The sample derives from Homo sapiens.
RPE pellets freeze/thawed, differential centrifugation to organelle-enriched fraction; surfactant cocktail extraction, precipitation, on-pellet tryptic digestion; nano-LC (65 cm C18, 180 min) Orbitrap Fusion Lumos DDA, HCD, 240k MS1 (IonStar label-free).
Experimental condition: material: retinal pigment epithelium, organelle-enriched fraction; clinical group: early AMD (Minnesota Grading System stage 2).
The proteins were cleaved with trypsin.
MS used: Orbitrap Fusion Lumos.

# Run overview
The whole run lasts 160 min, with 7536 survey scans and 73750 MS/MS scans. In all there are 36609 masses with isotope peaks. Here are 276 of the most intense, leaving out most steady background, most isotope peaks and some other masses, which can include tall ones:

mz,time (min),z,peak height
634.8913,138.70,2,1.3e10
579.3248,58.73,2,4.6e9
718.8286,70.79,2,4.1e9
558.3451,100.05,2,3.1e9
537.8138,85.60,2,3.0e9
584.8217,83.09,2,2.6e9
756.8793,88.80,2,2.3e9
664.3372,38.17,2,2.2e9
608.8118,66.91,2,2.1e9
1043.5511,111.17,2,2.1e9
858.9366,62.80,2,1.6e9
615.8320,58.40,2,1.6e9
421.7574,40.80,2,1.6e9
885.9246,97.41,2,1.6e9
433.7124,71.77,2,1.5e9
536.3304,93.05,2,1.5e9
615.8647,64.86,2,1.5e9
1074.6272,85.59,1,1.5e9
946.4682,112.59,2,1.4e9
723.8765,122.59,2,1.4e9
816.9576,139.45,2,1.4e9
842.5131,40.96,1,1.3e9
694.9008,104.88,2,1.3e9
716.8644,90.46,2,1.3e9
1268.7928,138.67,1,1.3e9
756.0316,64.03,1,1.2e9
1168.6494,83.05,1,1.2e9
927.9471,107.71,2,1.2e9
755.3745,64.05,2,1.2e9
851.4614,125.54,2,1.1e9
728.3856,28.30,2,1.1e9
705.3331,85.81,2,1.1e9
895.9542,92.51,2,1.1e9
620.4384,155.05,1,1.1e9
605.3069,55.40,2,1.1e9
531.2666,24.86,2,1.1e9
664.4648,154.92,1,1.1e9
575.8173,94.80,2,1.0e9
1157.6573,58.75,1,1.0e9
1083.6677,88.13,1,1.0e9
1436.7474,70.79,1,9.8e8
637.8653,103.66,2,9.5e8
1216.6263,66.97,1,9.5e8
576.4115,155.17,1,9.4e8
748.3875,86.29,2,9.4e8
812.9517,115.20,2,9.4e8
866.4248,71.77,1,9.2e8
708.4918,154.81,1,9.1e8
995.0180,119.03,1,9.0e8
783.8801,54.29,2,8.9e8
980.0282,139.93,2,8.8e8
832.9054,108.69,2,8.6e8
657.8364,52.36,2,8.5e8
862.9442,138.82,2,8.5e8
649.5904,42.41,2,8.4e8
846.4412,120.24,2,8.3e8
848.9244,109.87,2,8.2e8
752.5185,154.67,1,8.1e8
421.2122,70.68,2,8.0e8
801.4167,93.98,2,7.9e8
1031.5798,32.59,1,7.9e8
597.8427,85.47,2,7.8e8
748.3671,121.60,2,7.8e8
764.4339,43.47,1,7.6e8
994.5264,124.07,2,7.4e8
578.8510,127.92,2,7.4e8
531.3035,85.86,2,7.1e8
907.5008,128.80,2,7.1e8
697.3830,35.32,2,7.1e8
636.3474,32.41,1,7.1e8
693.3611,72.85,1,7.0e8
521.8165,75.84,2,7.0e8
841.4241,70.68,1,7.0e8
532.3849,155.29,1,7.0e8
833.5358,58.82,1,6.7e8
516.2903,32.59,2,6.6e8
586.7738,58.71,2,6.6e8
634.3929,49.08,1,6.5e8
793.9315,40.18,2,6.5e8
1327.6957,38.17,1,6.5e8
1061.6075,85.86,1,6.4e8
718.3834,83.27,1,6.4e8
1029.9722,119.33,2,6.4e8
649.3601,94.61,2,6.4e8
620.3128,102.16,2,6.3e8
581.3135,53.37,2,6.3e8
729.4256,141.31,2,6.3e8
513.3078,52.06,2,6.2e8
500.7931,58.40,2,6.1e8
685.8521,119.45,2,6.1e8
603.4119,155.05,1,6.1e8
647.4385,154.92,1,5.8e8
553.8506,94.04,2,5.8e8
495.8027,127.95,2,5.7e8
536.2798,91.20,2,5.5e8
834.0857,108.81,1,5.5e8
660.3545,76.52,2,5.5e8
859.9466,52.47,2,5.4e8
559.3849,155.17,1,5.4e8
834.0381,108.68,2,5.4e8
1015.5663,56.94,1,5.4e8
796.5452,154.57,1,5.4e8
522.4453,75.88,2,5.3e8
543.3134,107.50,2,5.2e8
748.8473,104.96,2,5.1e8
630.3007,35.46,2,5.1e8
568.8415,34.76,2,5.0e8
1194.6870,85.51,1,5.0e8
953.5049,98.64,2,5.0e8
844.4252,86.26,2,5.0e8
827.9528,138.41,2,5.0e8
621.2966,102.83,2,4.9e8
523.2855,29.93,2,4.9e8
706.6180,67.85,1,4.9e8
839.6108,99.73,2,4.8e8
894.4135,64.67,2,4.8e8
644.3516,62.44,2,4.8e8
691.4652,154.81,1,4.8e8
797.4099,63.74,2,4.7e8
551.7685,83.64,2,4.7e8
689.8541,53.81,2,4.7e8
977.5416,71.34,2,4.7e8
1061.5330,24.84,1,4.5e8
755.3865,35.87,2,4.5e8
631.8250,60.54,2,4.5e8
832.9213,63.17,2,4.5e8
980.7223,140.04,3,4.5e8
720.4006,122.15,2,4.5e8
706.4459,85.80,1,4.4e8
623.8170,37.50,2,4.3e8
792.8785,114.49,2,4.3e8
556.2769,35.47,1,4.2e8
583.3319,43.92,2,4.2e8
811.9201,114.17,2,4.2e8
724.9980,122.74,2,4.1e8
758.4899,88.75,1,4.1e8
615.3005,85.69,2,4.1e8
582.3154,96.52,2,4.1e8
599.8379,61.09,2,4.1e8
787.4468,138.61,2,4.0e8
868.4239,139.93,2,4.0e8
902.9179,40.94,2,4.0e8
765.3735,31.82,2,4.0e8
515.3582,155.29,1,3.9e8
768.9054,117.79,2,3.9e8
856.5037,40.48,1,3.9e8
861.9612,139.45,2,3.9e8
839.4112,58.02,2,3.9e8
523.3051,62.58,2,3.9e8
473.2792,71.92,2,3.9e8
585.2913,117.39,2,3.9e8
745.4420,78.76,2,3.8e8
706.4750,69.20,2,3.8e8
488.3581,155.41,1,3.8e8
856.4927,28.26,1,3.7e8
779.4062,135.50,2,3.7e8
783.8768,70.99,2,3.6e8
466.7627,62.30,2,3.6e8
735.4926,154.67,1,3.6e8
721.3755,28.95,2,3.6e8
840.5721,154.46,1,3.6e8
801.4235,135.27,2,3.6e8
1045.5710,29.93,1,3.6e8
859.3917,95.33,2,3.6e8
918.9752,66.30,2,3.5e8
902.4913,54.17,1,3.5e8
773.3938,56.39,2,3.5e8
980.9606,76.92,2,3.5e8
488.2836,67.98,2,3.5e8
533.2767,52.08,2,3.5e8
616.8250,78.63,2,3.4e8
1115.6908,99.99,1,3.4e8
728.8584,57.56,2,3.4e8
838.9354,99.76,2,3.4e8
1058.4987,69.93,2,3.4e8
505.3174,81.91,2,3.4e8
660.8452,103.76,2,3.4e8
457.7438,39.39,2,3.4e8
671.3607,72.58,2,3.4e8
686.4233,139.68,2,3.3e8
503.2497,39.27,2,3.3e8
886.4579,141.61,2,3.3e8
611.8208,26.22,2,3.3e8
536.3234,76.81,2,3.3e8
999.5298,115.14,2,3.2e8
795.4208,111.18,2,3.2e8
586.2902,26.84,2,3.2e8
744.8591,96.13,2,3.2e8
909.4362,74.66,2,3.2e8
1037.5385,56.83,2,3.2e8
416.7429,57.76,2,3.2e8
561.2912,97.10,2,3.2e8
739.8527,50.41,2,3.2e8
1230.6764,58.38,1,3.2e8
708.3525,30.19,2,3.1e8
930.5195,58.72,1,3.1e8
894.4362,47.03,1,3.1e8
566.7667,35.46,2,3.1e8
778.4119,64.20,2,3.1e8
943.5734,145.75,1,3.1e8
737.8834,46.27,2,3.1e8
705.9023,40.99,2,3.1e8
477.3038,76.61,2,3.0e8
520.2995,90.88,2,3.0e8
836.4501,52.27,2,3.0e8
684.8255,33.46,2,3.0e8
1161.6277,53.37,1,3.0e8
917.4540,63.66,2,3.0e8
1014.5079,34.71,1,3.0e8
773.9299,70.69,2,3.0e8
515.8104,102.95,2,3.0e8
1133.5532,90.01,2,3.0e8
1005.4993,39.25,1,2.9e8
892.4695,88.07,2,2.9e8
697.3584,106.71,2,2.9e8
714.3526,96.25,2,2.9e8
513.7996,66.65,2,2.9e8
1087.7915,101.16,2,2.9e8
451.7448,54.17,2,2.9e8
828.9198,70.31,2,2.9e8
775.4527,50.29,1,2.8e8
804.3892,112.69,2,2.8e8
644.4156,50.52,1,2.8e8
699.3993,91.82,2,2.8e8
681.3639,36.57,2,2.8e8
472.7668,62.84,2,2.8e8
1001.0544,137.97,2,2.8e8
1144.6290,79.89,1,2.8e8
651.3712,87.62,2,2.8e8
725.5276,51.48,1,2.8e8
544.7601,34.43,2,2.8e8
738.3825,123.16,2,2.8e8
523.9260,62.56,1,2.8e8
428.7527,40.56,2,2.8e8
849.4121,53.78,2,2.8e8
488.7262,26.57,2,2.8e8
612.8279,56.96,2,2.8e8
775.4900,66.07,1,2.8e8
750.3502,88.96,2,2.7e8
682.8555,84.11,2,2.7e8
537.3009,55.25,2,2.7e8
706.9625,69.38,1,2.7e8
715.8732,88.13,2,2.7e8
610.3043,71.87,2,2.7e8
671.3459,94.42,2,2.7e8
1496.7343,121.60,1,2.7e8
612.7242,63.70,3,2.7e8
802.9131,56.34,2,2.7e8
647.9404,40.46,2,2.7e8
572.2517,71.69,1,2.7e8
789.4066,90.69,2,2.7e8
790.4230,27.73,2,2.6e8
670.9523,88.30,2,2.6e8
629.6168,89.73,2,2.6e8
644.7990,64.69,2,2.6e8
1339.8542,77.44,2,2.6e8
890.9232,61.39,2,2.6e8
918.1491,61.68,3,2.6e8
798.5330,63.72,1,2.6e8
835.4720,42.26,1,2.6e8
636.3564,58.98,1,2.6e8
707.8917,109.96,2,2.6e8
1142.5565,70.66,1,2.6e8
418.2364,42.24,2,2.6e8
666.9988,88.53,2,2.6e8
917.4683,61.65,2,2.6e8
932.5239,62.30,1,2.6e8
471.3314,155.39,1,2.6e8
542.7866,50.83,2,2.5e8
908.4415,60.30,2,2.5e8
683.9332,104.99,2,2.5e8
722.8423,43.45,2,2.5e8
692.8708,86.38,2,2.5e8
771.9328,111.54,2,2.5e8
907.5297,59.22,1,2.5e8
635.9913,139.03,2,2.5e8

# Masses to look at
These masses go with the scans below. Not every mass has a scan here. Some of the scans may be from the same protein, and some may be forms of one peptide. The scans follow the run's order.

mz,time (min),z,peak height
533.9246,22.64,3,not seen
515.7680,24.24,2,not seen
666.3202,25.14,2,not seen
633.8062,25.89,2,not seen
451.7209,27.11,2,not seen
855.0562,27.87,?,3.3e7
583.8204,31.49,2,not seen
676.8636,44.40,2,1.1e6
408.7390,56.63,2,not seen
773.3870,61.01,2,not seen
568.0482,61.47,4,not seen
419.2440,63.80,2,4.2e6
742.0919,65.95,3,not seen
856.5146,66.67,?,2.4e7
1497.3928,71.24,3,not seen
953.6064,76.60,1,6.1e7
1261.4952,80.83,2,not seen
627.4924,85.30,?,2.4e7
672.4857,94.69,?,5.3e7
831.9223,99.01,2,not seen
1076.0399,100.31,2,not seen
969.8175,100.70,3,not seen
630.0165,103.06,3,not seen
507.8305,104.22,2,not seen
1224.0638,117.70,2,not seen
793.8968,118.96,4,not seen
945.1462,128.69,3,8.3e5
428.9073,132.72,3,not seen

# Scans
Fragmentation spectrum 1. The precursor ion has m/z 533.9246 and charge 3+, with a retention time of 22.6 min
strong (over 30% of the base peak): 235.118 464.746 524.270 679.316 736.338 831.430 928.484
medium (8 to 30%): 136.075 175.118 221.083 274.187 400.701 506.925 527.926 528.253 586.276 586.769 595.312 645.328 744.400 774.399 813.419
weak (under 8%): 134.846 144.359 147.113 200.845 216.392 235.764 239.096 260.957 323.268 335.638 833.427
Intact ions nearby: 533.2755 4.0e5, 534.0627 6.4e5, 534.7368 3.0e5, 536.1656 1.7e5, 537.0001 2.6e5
Fragment annotation:
175.118 y1
400.701 y7(2+)
527.926 prec-H2O(3+)
528.253 prec-NH3(3+)
586.276 y11(2+)
679.316 y12(2+)
736.338 y13(2+)
Rank 1: KNWGGQEDREPAGR
Confidence in the match: 0.90
Competing matches: -
Probably mixed in: HPSVNQEVR (2+, m/z 533.27): b2 235.118, y2 274.187, y5 645.328, y6 744.400, y7 831.430, y8 928.484

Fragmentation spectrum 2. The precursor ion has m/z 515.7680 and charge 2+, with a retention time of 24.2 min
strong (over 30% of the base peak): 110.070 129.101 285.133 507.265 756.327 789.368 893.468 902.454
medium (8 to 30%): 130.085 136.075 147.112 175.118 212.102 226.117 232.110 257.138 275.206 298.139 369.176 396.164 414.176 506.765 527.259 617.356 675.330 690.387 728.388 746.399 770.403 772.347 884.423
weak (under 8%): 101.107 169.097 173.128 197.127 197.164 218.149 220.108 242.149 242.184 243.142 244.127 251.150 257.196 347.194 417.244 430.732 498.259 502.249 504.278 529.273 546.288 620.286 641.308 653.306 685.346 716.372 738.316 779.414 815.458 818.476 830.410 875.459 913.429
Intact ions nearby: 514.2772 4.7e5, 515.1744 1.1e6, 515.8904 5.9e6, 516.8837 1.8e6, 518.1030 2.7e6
Fragment annotation:
101.107 immonium K
110.070 immonium H
129.101 y1-H2O
130.085 y1-NH3
147.112 y1
244.127 y5-NH3(2+)
257.138 a2
257.196 y2-H2O
275.206 y2
285.133 b2
396.164 b3-H2O
414.176 b3
504.278 y5
506.765 prec-H2O(2+)
527.259 b4
617.356 y6
641.308 b6
728.388 y7-H2O
738.316 b7-H2O
746.399 y7
756.327 b7
875.459 y8-H2O
884.423 b8
893.468 y8
Rank 1: HFELGGDKK
Confidence in the match: 0.99
Competing matches: -

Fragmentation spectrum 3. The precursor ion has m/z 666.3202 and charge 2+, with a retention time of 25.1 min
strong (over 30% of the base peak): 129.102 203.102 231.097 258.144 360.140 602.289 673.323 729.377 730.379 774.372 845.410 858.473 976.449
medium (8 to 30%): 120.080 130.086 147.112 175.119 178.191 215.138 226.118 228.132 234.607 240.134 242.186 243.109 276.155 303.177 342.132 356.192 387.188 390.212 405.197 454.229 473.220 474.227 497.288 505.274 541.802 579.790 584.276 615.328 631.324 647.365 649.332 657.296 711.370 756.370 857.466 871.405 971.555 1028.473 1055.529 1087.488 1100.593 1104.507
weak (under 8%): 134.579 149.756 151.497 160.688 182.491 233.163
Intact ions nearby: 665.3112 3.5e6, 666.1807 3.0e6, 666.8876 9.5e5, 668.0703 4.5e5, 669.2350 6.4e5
Fragment annotation:
175.119 y1
228.132 b2
303.177 y2
356.192 b3
390.212 y3
584.276 y5-H2O
602.289 y5
673.323 y6
774.372 y7
845.410 y8
976.449 y9
1087.488 y10-NH3
1104.507 y10
Rank 1: INQMATAPDSQR
Confidence in the match: 0.99
Competing matches: -

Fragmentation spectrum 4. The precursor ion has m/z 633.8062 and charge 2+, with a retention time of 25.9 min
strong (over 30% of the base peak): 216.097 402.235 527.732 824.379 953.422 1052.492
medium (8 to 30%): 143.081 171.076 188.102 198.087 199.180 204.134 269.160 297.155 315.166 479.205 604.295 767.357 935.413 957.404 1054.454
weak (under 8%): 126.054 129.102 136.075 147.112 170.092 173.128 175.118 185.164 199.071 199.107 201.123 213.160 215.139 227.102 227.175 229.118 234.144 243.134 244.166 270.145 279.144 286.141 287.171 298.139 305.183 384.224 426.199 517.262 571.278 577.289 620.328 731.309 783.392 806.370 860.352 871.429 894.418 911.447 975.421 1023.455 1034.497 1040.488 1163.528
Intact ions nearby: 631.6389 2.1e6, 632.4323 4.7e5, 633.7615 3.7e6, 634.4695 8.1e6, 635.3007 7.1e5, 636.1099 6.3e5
Fragment annotation:
175.118 y1
185.164 a2
213.160 b2
479.205 y7(2+)
527.732 y8(2+)
571.278 y4
731.309 y5
860.352 y6
957.404 y7
975.421 b8-H2O
1054.454 y8
Rank 1: LVPPEC(cam)HC(cam)VR
Confidence in the match: 0.99
Competing matches: -
Probably mixed in: NTVEGYSDPTGK (2+, m/z 634.29): y1 147.112, y2 204.134, b2 216.097, y3 305.183, b3 315.166, y4 402.235, y5 517.262, y6 604.295, y7 767.357, y8 824.379, y9 953.422, y10 1052.492

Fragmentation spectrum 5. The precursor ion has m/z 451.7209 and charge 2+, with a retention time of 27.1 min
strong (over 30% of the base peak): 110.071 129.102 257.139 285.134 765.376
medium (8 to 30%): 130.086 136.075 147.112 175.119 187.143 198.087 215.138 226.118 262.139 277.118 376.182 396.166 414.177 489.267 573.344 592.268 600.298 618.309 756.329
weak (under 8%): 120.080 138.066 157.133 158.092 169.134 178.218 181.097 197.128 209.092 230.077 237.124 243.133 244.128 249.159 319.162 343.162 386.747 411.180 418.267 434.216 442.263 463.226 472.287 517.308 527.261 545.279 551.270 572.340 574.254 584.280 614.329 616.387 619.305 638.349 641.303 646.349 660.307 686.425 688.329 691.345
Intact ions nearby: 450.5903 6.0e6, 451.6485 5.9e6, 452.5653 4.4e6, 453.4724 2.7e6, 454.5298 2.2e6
Relative to scan 2, the neutral mass is about 128.09 Da lighter. Recurring here: that scan's b2, b3, b4, b6, b7 and y1. Shifted by that mass: that scan's y5 to 376.182 (y4 here), y6 to 489.267 (y5 here), y7 to 618.309 (y6 here), y8 to 765.376 (y7 here).
Fragment annotation:
110.071 immonium H
120.080 immonium F
129.102 y1-H2O
130.086 y1-NH3
147.112 y1
215.138 internal-EL-CO
230.077 internal-GGD
243.133 internal-EL
244.128 y2-H2O
257.139 a2
262.139 y2
277.118 internal-FE
285.134 b2
319.162 y3
343.162 internal-LGGD
376.182 y4
396.166 b3-H2O
414.177 b3
489.267 y5
527.261 b4
584.280 b5
600.298 y6-H2O
618.309 y6
641.303 b6
756.329 b7
765.376 y7
Rank 1: HFELGGDK
Confidence in the match: 0.99
Competing matches: -

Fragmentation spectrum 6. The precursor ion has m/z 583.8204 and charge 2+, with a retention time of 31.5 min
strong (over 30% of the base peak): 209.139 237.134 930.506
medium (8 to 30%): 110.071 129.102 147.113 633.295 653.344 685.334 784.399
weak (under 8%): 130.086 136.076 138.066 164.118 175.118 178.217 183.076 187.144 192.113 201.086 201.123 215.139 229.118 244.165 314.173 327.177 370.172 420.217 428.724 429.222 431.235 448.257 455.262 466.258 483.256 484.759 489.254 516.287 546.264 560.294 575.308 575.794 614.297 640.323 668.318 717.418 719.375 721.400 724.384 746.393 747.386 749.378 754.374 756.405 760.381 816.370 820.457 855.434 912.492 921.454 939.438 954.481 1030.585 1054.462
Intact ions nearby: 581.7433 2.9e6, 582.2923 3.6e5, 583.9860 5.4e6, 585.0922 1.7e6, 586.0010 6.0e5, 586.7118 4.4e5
Fragment annotation:
110.071 immonium H
129.102 y1-H2O
130.086 y1-NH3
147.113 y1
209.139 a2
237.134 b2
370.172 internal-PSGQ
431.235 y4-NH3
448.257 y4
483.256 internal-PSGQI
575.308 prec-NH3(2+)
614.297 internal-PSGQIM
719.375 b7
912.492 y9-H2O
921.454 b9
930.506 y9
Rank 1: HVPSGQIMAVK
Confidence in the match: 0.90
Competing matches: -

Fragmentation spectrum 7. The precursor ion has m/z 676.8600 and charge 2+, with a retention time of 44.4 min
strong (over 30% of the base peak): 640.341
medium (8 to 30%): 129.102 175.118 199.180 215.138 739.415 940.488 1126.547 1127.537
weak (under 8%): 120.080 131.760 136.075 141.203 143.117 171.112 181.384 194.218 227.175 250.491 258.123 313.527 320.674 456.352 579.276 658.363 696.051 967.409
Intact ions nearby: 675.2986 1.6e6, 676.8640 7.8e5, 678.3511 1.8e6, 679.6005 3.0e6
Fragment annotation:
143.117 internal-LG-CO
171.112 internal-LG
175.118 y1
199.180 a2
227.175 b2
320.674 y6(2+)
640.341 y6
739.415 y7
940.488 y9
1126.547 y11
Rank 1: LLGENSVPPSPSR
Confidence in the match: 0.90
Competing matches: -

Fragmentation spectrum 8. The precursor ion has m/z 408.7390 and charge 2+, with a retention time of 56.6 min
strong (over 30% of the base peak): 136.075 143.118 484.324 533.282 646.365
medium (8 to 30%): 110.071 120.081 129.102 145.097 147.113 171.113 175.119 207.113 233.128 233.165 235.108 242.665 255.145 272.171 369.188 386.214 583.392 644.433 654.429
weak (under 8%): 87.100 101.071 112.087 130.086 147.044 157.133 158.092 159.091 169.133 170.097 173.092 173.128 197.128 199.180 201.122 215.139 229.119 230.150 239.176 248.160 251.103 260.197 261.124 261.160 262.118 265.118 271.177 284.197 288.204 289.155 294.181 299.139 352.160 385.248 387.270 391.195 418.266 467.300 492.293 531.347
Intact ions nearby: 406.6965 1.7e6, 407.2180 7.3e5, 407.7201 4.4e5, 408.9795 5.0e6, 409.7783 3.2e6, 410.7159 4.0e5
Fragment annotation:
112.087 immonium R-NH3
120.081 immonium F
143.118 a2
158.092 y1-NH3
171.113 b2
175.119 y1
233.165 internal-IF-CO
255.145 y2-NH3
261.160 internal-IF
262.118 internal-FN
272.171 y2
284.197 b3
369.188 y3-NH3
386.214 y3
533.282 y4
646.365 y5
Rank 1: GLIFNPR
Confidence in the match: 0.99
Competing matches: -

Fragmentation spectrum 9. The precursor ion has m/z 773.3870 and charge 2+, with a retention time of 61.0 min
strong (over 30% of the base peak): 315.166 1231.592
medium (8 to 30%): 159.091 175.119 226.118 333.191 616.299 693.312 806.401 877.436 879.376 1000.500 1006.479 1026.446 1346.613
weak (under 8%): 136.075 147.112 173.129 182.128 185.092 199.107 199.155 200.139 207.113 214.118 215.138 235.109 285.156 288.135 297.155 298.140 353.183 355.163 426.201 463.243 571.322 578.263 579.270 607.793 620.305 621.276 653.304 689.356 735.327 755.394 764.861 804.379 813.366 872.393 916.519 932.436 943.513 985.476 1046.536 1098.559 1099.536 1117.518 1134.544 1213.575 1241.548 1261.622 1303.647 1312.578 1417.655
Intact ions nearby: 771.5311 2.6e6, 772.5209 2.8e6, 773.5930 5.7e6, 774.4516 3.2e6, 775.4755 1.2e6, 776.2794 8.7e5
Fragment annotation:
136.075 immonium Y
147.112 y1
159.091 immonium W
214.118 b2
285.156 b3
333.191 y2
620.305 y5
735.327 y6
764.861 prec-NH3(2+)
872.393 y7
985.476 y8
1098.559 b10
1213.575 b11
1261.622 y10
Rank 1: VNAYLIHDTADWK
Confidence in the match: 0.99
Competing matches: -
Probably mixed in: FSASQFWDDC(cam)RK (2+, m/z 773.84): b2 235.109, y3 463.243, y6 879.376, y7 1026.446, y10 1312.578

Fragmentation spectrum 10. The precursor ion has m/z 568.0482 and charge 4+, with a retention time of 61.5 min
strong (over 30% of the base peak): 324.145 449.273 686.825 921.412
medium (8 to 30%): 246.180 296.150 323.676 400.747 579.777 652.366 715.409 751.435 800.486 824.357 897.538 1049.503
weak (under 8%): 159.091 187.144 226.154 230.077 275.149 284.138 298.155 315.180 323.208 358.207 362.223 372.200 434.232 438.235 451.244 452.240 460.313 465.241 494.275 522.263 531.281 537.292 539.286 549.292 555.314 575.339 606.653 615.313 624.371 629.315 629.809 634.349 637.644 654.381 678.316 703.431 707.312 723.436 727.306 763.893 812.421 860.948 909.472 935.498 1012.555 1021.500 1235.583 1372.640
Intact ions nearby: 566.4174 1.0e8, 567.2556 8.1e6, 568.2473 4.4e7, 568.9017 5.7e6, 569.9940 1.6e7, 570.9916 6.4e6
Fragment annotation:
159.091 immonium W
226.154 internal-KP
230.077 internal-ND
246.180 y2
275.149 b4(2+)
284.138 internal-PW
296.150 a2
315.180 internal-WK
323.208 internal-KPP
323.676 b5(2+)
324.145 b2
372.200 b6(2+)
400.747 y7(2+)
434.232 b3-H2O
438.235 internal-DPPK
449.273 y8(2+)
452.240 b3
460.313 y4
465.241 b7(2+)
522.263 b8(2+)
531.281 b4-H2O
549.292 b4
555.314 internal-PKDTI
575.339 y5
579.777 b9(2+)
606.653 y16(3+)
629.315 b10(2+)
637.644 b16(3+)
652.366 internal-PPKDTI
654.381 internal-PKDTIV
678.316 b11-NH3(2+)
686.825 b11(2+)
703.431 y6
707.312 internal-PPPWND
727.306 internal-PWNDVD
763.893 y13(2+)
800.486 y7
812.421 y14(2+)
860.948 y15(2+)
897.538 y8
909.472 y16(2+)
1372.640 b11
Rank 1: HWKPPPWNDVDPPKDTIVK
Confidence in the match: 0.99
Competing matches: -

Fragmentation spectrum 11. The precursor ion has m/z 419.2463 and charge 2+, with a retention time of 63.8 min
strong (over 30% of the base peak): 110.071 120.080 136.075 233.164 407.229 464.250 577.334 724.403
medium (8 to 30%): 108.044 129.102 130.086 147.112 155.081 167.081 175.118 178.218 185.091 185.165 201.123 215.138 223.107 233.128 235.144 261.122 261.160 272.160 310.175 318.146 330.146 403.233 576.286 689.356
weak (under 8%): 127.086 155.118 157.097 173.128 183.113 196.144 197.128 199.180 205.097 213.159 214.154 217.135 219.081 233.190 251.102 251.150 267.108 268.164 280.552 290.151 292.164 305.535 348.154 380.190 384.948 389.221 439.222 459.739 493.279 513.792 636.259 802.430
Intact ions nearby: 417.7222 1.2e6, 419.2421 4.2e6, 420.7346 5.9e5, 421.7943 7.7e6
Fragment annotation:
120.080 immonium F
127.086 internal-GP-CO
129.102 y1-H2O
130.086 y1-NH3
136.075 immonium Y
147.112 y1
155.081 internal-GP
233.128 internal-PY-CO
233.164 a2
261.122 internal-PY
261.160 b2
268.164 internal-LGP
292.164 y2-H2O
310.175 y2
318.146 internal-GPY
389.221 y3-H2O
407.229 y3
464.250 y4
577.334 y5
724.403 y6
Rank 1: LFLGPYK
Confidence in the match: 0.99
Competing matches: -

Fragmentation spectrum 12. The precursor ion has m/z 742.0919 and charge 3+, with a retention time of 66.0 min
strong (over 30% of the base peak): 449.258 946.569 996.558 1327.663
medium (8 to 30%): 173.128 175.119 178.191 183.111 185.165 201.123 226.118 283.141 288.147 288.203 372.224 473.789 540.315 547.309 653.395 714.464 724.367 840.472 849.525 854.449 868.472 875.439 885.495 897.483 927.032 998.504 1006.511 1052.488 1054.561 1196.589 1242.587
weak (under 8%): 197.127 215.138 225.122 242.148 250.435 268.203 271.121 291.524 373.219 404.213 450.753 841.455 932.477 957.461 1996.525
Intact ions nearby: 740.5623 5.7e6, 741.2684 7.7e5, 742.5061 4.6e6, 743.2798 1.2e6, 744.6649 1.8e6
Fragment annotation:
242.148 internal-IAG
271.121 b2-NH3
283.141 internal-PAN
288.147 b2
372.224 y3
473.789 y9(2+)
540.315 y5
547.309 b10(2+)
653.395 y6
840.472 a8
849.525 y8
868.472 b8
927.032 b18(2+)
946.569 y9
996.558 b9
Rank 1: MRPEIAGLKPANPPVLPAPQK
Confidence in the match: 0.90
Competing matches: -

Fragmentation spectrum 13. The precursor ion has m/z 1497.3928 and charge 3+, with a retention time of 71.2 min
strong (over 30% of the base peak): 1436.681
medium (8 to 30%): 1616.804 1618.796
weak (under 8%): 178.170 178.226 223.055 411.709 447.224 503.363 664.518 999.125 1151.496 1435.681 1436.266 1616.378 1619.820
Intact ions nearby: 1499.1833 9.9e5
Fragment annotation: nothing assigned
Rank 1: PIHHPLVLKTNFEEEEEVDEQNDASSLWTKTPEEIEEK
Confidence in the match: 0.25
Competing matches: M(ox)WYVSTRGVAPRVNFEGALFSGYAPDGGLFMPEELPQLDR isolated at M+1 (confidence 0.15); MWYVSTRGVAPRVNFEGALFSGYAPDGGLFM(ox)PEELPQLDR isolated at M+1 (confidence 0.15)

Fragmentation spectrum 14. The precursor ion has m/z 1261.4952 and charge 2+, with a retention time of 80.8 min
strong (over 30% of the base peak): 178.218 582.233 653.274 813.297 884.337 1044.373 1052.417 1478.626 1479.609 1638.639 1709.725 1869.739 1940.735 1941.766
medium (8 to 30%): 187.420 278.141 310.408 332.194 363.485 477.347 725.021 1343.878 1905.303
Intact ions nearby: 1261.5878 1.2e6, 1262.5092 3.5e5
Fragment annotation:
582.233 b5
653.274 b6
813.297 b7
884.337 b8
1044.373 b9
1052.417 y8
1478.626 y12
1638.639 y13
1709.725 y14
1869.739 y15
1940.735 y16
Rank 1: C(pyrocam)LSTHAC(cam)AC(cam)PLTDAEC(cam)VEC(cam)ER
Confidence in the match: 0.35
Competing matches: -

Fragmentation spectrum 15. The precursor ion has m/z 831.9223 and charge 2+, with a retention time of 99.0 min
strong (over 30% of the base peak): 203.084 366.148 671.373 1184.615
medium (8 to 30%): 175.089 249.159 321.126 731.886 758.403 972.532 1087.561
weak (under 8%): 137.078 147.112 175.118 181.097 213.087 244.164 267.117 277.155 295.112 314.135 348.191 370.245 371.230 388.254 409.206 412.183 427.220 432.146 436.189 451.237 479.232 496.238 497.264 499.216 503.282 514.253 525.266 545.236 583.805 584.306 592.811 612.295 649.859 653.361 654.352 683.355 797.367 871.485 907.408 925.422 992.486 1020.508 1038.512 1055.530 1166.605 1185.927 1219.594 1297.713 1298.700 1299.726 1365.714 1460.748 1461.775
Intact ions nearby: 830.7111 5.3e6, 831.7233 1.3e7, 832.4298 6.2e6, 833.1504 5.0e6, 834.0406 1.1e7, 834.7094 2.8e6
Fragment annotation:
147.112 y1
175.089 a2
203.084 b2
213.087 internal-PD
249.159 internal-YL-CO
267.117 internal-MY-CO
277.155 internal-YL
295.112 internal-MY
314.135 internal-PDT
366.148 b3
370.245 y3-H2O
371.230 y3-NH3
388.254 y3
412.183 internal-PADQ
427.220 internal-LPDT
451.237 a4
479.232 b4
503.282 y4
514.253 internal-PDTLS
525.266 internal-PADQL
583.805 y11-H2O(2+)
584.306 y11-H2O(2+) iso1
592.811 y11(2+)
653.361 y6-H2O
654.352 y6-NH3
671.373 y6
758.403 y7
871.485 y8
972.532 y9
992.486 b9
1087.561 y10
1166.605 y11-H2O
1184.615 y11
1297.713 y12
1460.748 y13
Rank 1: AMYLPDTLSPADQLK
Confidence in the match: 0.99
Competing matches: -

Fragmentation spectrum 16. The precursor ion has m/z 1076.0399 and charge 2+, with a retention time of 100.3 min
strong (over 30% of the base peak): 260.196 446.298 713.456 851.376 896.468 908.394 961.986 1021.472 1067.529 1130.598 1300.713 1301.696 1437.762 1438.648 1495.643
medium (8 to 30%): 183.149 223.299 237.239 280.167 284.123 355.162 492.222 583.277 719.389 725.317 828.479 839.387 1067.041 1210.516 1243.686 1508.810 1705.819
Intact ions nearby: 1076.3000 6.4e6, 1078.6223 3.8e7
Fragment annotation:
260.196 y2
284.123 internal-PDA
355.162 internal-PDAA
446.298 y4
492.222 internal-PDAAH
713.456 y7
719.389 y14(2+)
828.479 y8
851.376 b8
896.468 y18(2+)
908.394 b9
961.986 y19(2+)
1021.472 b10
1067.041 prec-H2O(2+)
1067.529 prec-NH3(2+)
1130.598 y11
1243.686 y12
1300.713 y13
1437.762 y14
1438.648 b14
1495.643 b15
1508.810 y15
Rank 1: IDMPDAAHGISSQDGPLSVLK
Confidence in the match: 0.99
Competing matches: -

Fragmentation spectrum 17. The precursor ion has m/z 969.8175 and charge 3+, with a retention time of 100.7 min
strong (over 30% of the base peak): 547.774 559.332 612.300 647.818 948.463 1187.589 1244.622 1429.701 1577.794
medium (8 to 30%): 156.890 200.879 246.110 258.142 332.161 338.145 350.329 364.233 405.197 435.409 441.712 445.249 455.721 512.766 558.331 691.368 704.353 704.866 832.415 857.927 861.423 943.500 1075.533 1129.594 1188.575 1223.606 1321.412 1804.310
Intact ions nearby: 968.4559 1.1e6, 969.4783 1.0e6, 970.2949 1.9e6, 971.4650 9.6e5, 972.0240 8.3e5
Fragment annotation:
258.142 y2-H2O
338.145 b3
405.197 y3
455.721 b9(2+)
547.774 b11(2+)
612.300 b12(2+)
647.818 b13(2+)
704.353 b14(2+)
832.415 b17(2+)
948.463 y8
1187.589 y11
1223.606 b12
1244.622 y12
1429.701 y14
Rank 1: AEHHGLAGHLAEALAGQGPAAGLEMLEEK
Confidence in the match: 0.90
Competing matches: -

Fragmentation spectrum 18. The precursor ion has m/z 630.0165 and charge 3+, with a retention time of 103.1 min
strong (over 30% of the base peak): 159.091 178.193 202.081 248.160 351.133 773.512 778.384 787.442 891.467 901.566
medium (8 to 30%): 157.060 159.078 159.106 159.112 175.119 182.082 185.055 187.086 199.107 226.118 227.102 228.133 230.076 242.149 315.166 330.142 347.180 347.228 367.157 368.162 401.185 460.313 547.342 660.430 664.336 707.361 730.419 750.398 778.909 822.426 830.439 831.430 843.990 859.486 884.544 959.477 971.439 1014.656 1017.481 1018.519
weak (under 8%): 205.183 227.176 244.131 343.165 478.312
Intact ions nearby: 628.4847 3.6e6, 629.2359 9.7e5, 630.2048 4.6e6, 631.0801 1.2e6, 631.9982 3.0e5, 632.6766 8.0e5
Fragment annotation:
185.055 b2-NH3
202.081 b2
248.160 y2
315.166 b3
347.228 y3
460.313 y4
547.342 y5
660.430 y6
730.419 y13(2+)
773.512 y7
787.442 y14(2+)
843.990 y15(2+)
884.544 y8-NH3
901.566 y8
1014.656 y9
Rank 1: SNLNDSDKLQLLSLVTK
Confidence in the match: 0.99
Competing matches: -

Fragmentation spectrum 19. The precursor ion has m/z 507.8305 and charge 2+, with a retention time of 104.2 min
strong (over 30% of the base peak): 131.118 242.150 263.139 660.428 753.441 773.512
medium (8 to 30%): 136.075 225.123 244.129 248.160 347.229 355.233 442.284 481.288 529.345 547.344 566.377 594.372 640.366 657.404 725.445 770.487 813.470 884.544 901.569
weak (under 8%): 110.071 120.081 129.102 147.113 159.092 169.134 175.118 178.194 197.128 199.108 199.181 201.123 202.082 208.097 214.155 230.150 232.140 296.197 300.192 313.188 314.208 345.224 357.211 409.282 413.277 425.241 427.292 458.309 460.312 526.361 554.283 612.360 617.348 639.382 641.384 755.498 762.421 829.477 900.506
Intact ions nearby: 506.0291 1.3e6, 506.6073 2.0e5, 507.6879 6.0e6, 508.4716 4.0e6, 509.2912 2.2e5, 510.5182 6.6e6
Compared with scan 18, the neutral mass is about 873.38 Da lighter. The peaks in common include scan 18's y2, y3, y4, y5, y6, y7 and y8.
Fragment annotation:
129.102 y1-H2O
147.113 y1
201.123 internal-LS
214.155 a2
225.123 b2-NH3
230.150 y2-H2O
242.150 b2
248.160 y2
296.197 internal-LLS-H2O
300.192 internal-SLV
314.208 internal-LLS
347.229 y3
355.233 b3
413.277 internal-LSLV
427.292 internal-LLSL
442.284 y8-H2O(2+)
460.312 y4
547.344 y5
660.428 y6
755.498 y7-H2O
773.512 y7
884.544 y8-NH3
901.569 y8
Rank 1: LQLLSLVTK
Confidence in the match: 0.99
Competing matches: -

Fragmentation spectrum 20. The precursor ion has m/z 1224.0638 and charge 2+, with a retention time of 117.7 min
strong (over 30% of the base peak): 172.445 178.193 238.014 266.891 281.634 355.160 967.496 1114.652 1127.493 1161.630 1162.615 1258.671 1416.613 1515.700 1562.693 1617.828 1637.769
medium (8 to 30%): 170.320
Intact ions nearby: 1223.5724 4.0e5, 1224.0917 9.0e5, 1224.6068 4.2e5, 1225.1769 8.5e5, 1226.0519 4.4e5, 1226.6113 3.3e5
Fragment annotation: nothing assigned
Rank 1: no peptide assigned

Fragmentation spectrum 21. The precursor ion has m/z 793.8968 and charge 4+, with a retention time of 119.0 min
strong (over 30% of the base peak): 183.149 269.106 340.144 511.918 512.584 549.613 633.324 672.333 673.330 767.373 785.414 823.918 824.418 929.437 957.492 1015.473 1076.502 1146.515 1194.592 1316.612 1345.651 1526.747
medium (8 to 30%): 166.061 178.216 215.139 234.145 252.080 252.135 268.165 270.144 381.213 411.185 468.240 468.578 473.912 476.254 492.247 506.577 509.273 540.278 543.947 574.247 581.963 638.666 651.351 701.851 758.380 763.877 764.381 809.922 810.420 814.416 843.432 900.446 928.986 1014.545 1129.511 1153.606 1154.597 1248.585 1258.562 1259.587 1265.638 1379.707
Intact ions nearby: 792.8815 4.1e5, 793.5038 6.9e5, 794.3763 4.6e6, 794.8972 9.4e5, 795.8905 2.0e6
Fragment annotation:
234.145 y2
268.165 internal-PLG
269.106 b2
340.144 b3
381.213 y3
411.185 b4
492.247 y4-NH3
509.273 y4
511.918 b14(3+)
549.613 b15(3+)
574.247 b5
581.963 b16(3+)
638.666 b18(3+)
672.333 y5
758.380 b21(3+)
763.877 y13(2+)
764.381 y13(2+) iso1
767.373 b14(2+)
785.414 y6
823.918 b15(2+)
824.418 b15(2+) iso1
843.432 b7
900.446 y7
928.986 b17(2+)
957.492 b18(2+)
1015.473 y8
1146.515 y9
1153.606 b11
1194.592 b22(2+)
1259.587 y10
1316.612 y11
1526.747 y13
Rank 1: MHAAYIRPGGVHQDLPLGLMDDIYQFSK
Confidence in the match: 0.99
Competing matches: -
Probably mixed in: ELPTAFDYVEFTR (2+, m/z 794.39): y5 651.351, y7 929.437, y8 1076.502, y10 1248.585, y11 1345.651

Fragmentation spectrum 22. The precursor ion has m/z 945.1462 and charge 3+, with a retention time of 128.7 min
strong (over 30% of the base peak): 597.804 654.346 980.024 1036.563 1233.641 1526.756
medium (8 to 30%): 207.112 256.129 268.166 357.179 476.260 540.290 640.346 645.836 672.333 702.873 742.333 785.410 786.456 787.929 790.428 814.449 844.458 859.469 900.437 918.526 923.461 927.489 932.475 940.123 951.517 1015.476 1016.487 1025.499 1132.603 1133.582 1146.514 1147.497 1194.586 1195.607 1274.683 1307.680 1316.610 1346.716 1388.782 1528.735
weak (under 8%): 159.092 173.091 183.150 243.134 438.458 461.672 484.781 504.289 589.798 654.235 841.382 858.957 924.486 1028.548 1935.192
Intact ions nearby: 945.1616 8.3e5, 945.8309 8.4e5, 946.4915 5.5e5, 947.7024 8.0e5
Against scan 21, the neutral mass is about 339.14 Da lighter. Shared peaks include scan 21's y5, y6, y7, y8, y9, y11 and y13. Moved by the same mass, divided by the ion's charge: scan 21's b7 to 504.289 (b4 here), b11 to 814.449 (b8 here), b14(2+) to 597.804 (b11(2+) here), b15(2+) to 654.346 (b12(2+) here), b18(2+) to 787.929 (b15(2+) here).
Fragment annotation:
207.112 a2
268.166 internal-PLG
476.260 b9(2+)
504.289 b4
540.290 b10(2+)
597.804 b11(2+)
640.346 b6-H2O
645.836 b12-NH3(2+)
654.346 b12(2+)
672.333 y5
702.873 b13(2+)
785.410 y6
786.456 a8
787.929 b15(2+)
814.449 b8
844.458 b16(2+)
900.437 y7
951.517 b9
1015.476 y8
1016.487 b19-NH3(2+)
1146.514 y9
1194.586 b11
1307.680 b12
1316.610 y11
1526.756 y13
Rank 1: AYIRPGGVHQDLPLGLMDDIYQFSK
Confidence in the match: 0.99
Competing matches: -

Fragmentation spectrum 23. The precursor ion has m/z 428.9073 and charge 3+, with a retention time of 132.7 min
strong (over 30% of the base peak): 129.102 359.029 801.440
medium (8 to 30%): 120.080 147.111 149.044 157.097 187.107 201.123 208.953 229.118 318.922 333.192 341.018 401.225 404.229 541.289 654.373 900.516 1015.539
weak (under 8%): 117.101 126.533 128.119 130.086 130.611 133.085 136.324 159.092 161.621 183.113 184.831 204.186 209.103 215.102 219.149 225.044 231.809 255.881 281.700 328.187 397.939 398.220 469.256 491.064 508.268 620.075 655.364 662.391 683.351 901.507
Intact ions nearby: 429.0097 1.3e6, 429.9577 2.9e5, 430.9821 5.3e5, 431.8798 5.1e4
Fragment annotation:
120.080 immonium F
129.102 a2
130.086 y1-NH3
147.111 y1
157.097 b2
159.092 immonium W
187.107 internal-DV-CO
201.123 internal-ID-CO
209.103 internal-HA
215.102 internal-DV
229.118 internal-ID
328.187 internal-VID
333.192 y2
398.220 internal-FLH
401.225 y6(2+)
404.229 y3
469.256 internal-FLHA
508.268 y8(2+)
541.289 y4
654.373 y5
801.440 y6
900.516 y7
1015.539 y8
Rank 1: GVIDVFLHAWK
Confidence in the match: 0.99
Competing matches: -

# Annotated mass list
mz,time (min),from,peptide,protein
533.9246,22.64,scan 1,KNWGGQEDREPAGR,PBXIP1
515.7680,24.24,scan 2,HFELGGDKK,RPL36AL (or a close relative)
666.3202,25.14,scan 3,INQMATAPDSQR,SMC3
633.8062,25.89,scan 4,LVPPEC(cam)HC(cam)VR,ATP2C1
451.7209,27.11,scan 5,HFELGGDK,RPL36AL (or a close relative)
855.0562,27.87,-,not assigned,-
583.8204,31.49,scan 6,HVPSGQIMAVK,MAP2K6
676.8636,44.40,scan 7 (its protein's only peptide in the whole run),LLGENSVPPSPSR,TMEM176B (rests on one peptide)
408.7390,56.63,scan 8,GLIFNPR,WASHC5
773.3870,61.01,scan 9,VNAYLIHDTADWK,GBA2
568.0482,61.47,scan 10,HWKPPPWNDVDPPKDTIVK,NDUFS2
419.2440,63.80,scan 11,LFLGPYK,OGA
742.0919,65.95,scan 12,MRPEIAGLKPANPPVLPAPQK,MAN1B1
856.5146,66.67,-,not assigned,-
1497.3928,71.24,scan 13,PIHHPLVLKTNFEEEEEVDEQNDASSLWTKTPEEIEEK (only a guess),-
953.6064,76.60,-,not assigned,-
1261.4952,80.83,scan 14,C(pyrocam)LSTHAC(cam)AC(cam)PLTDAEC(cam)VEC(cam)ER (only a guess),"ZNF330, if the peptide is right"
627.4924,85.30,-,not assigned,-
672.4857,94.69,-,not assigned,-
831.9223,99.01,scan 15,AMYLPDTLSPADQLK,LETM1
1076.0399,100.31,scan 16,IDMPDAAHGISSQDGPLSVLK,GSDME
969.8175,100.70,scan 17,AEHHGLAGHLAEALAGQGPAAGLEMLEEK,KLC3
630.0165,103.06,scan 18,SNLNDSDKLQLLSLVTK,GSDME
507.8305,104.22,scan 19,LQLLSLVTK,GSDME
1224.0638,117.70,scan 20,not assigned,-
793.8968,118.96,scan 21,MHAAYIRPGGVHQDLPLGLMDDIYQFSK,NDUFS2
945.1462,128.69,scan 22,AYIRPGGVHQDLPLGLMDDIYQFSK,NDUFS2
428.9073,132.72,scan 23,GVIDVFLHAWK,MAN1B1

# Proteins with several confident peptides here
- Scans 2 and 5: 2 peptides of Ribosomal protein eL42-like (RPL36AL, Q969Q0). These scans cover residues 90-98 of its 106 residues. Each could also come from a close relative.
- Scans 10, 21 and 22: 3 peptides of NADH dehydrogenase [ubiquinone] iron-sulfur protein 2, mitochondrial (NDUFS2, O75306). These scans cover residues 60-78 and 222-249 of its 463 residues.
- Scans 12 and 23: 2 peptides of Endoplasmic reticulum mannosyl-oligosaccharide 1,2-alpha-mannosidase (MAN1B1, Q9UKM7). These scans cover residues 121-141 and 252-262 of its 699 residues.
- Scans 16, 18 and 19: 3 peptides of Gasdermin-E (GSDME, O60443). These scans cover residues 23-39 and 266-286 of its 496 residues.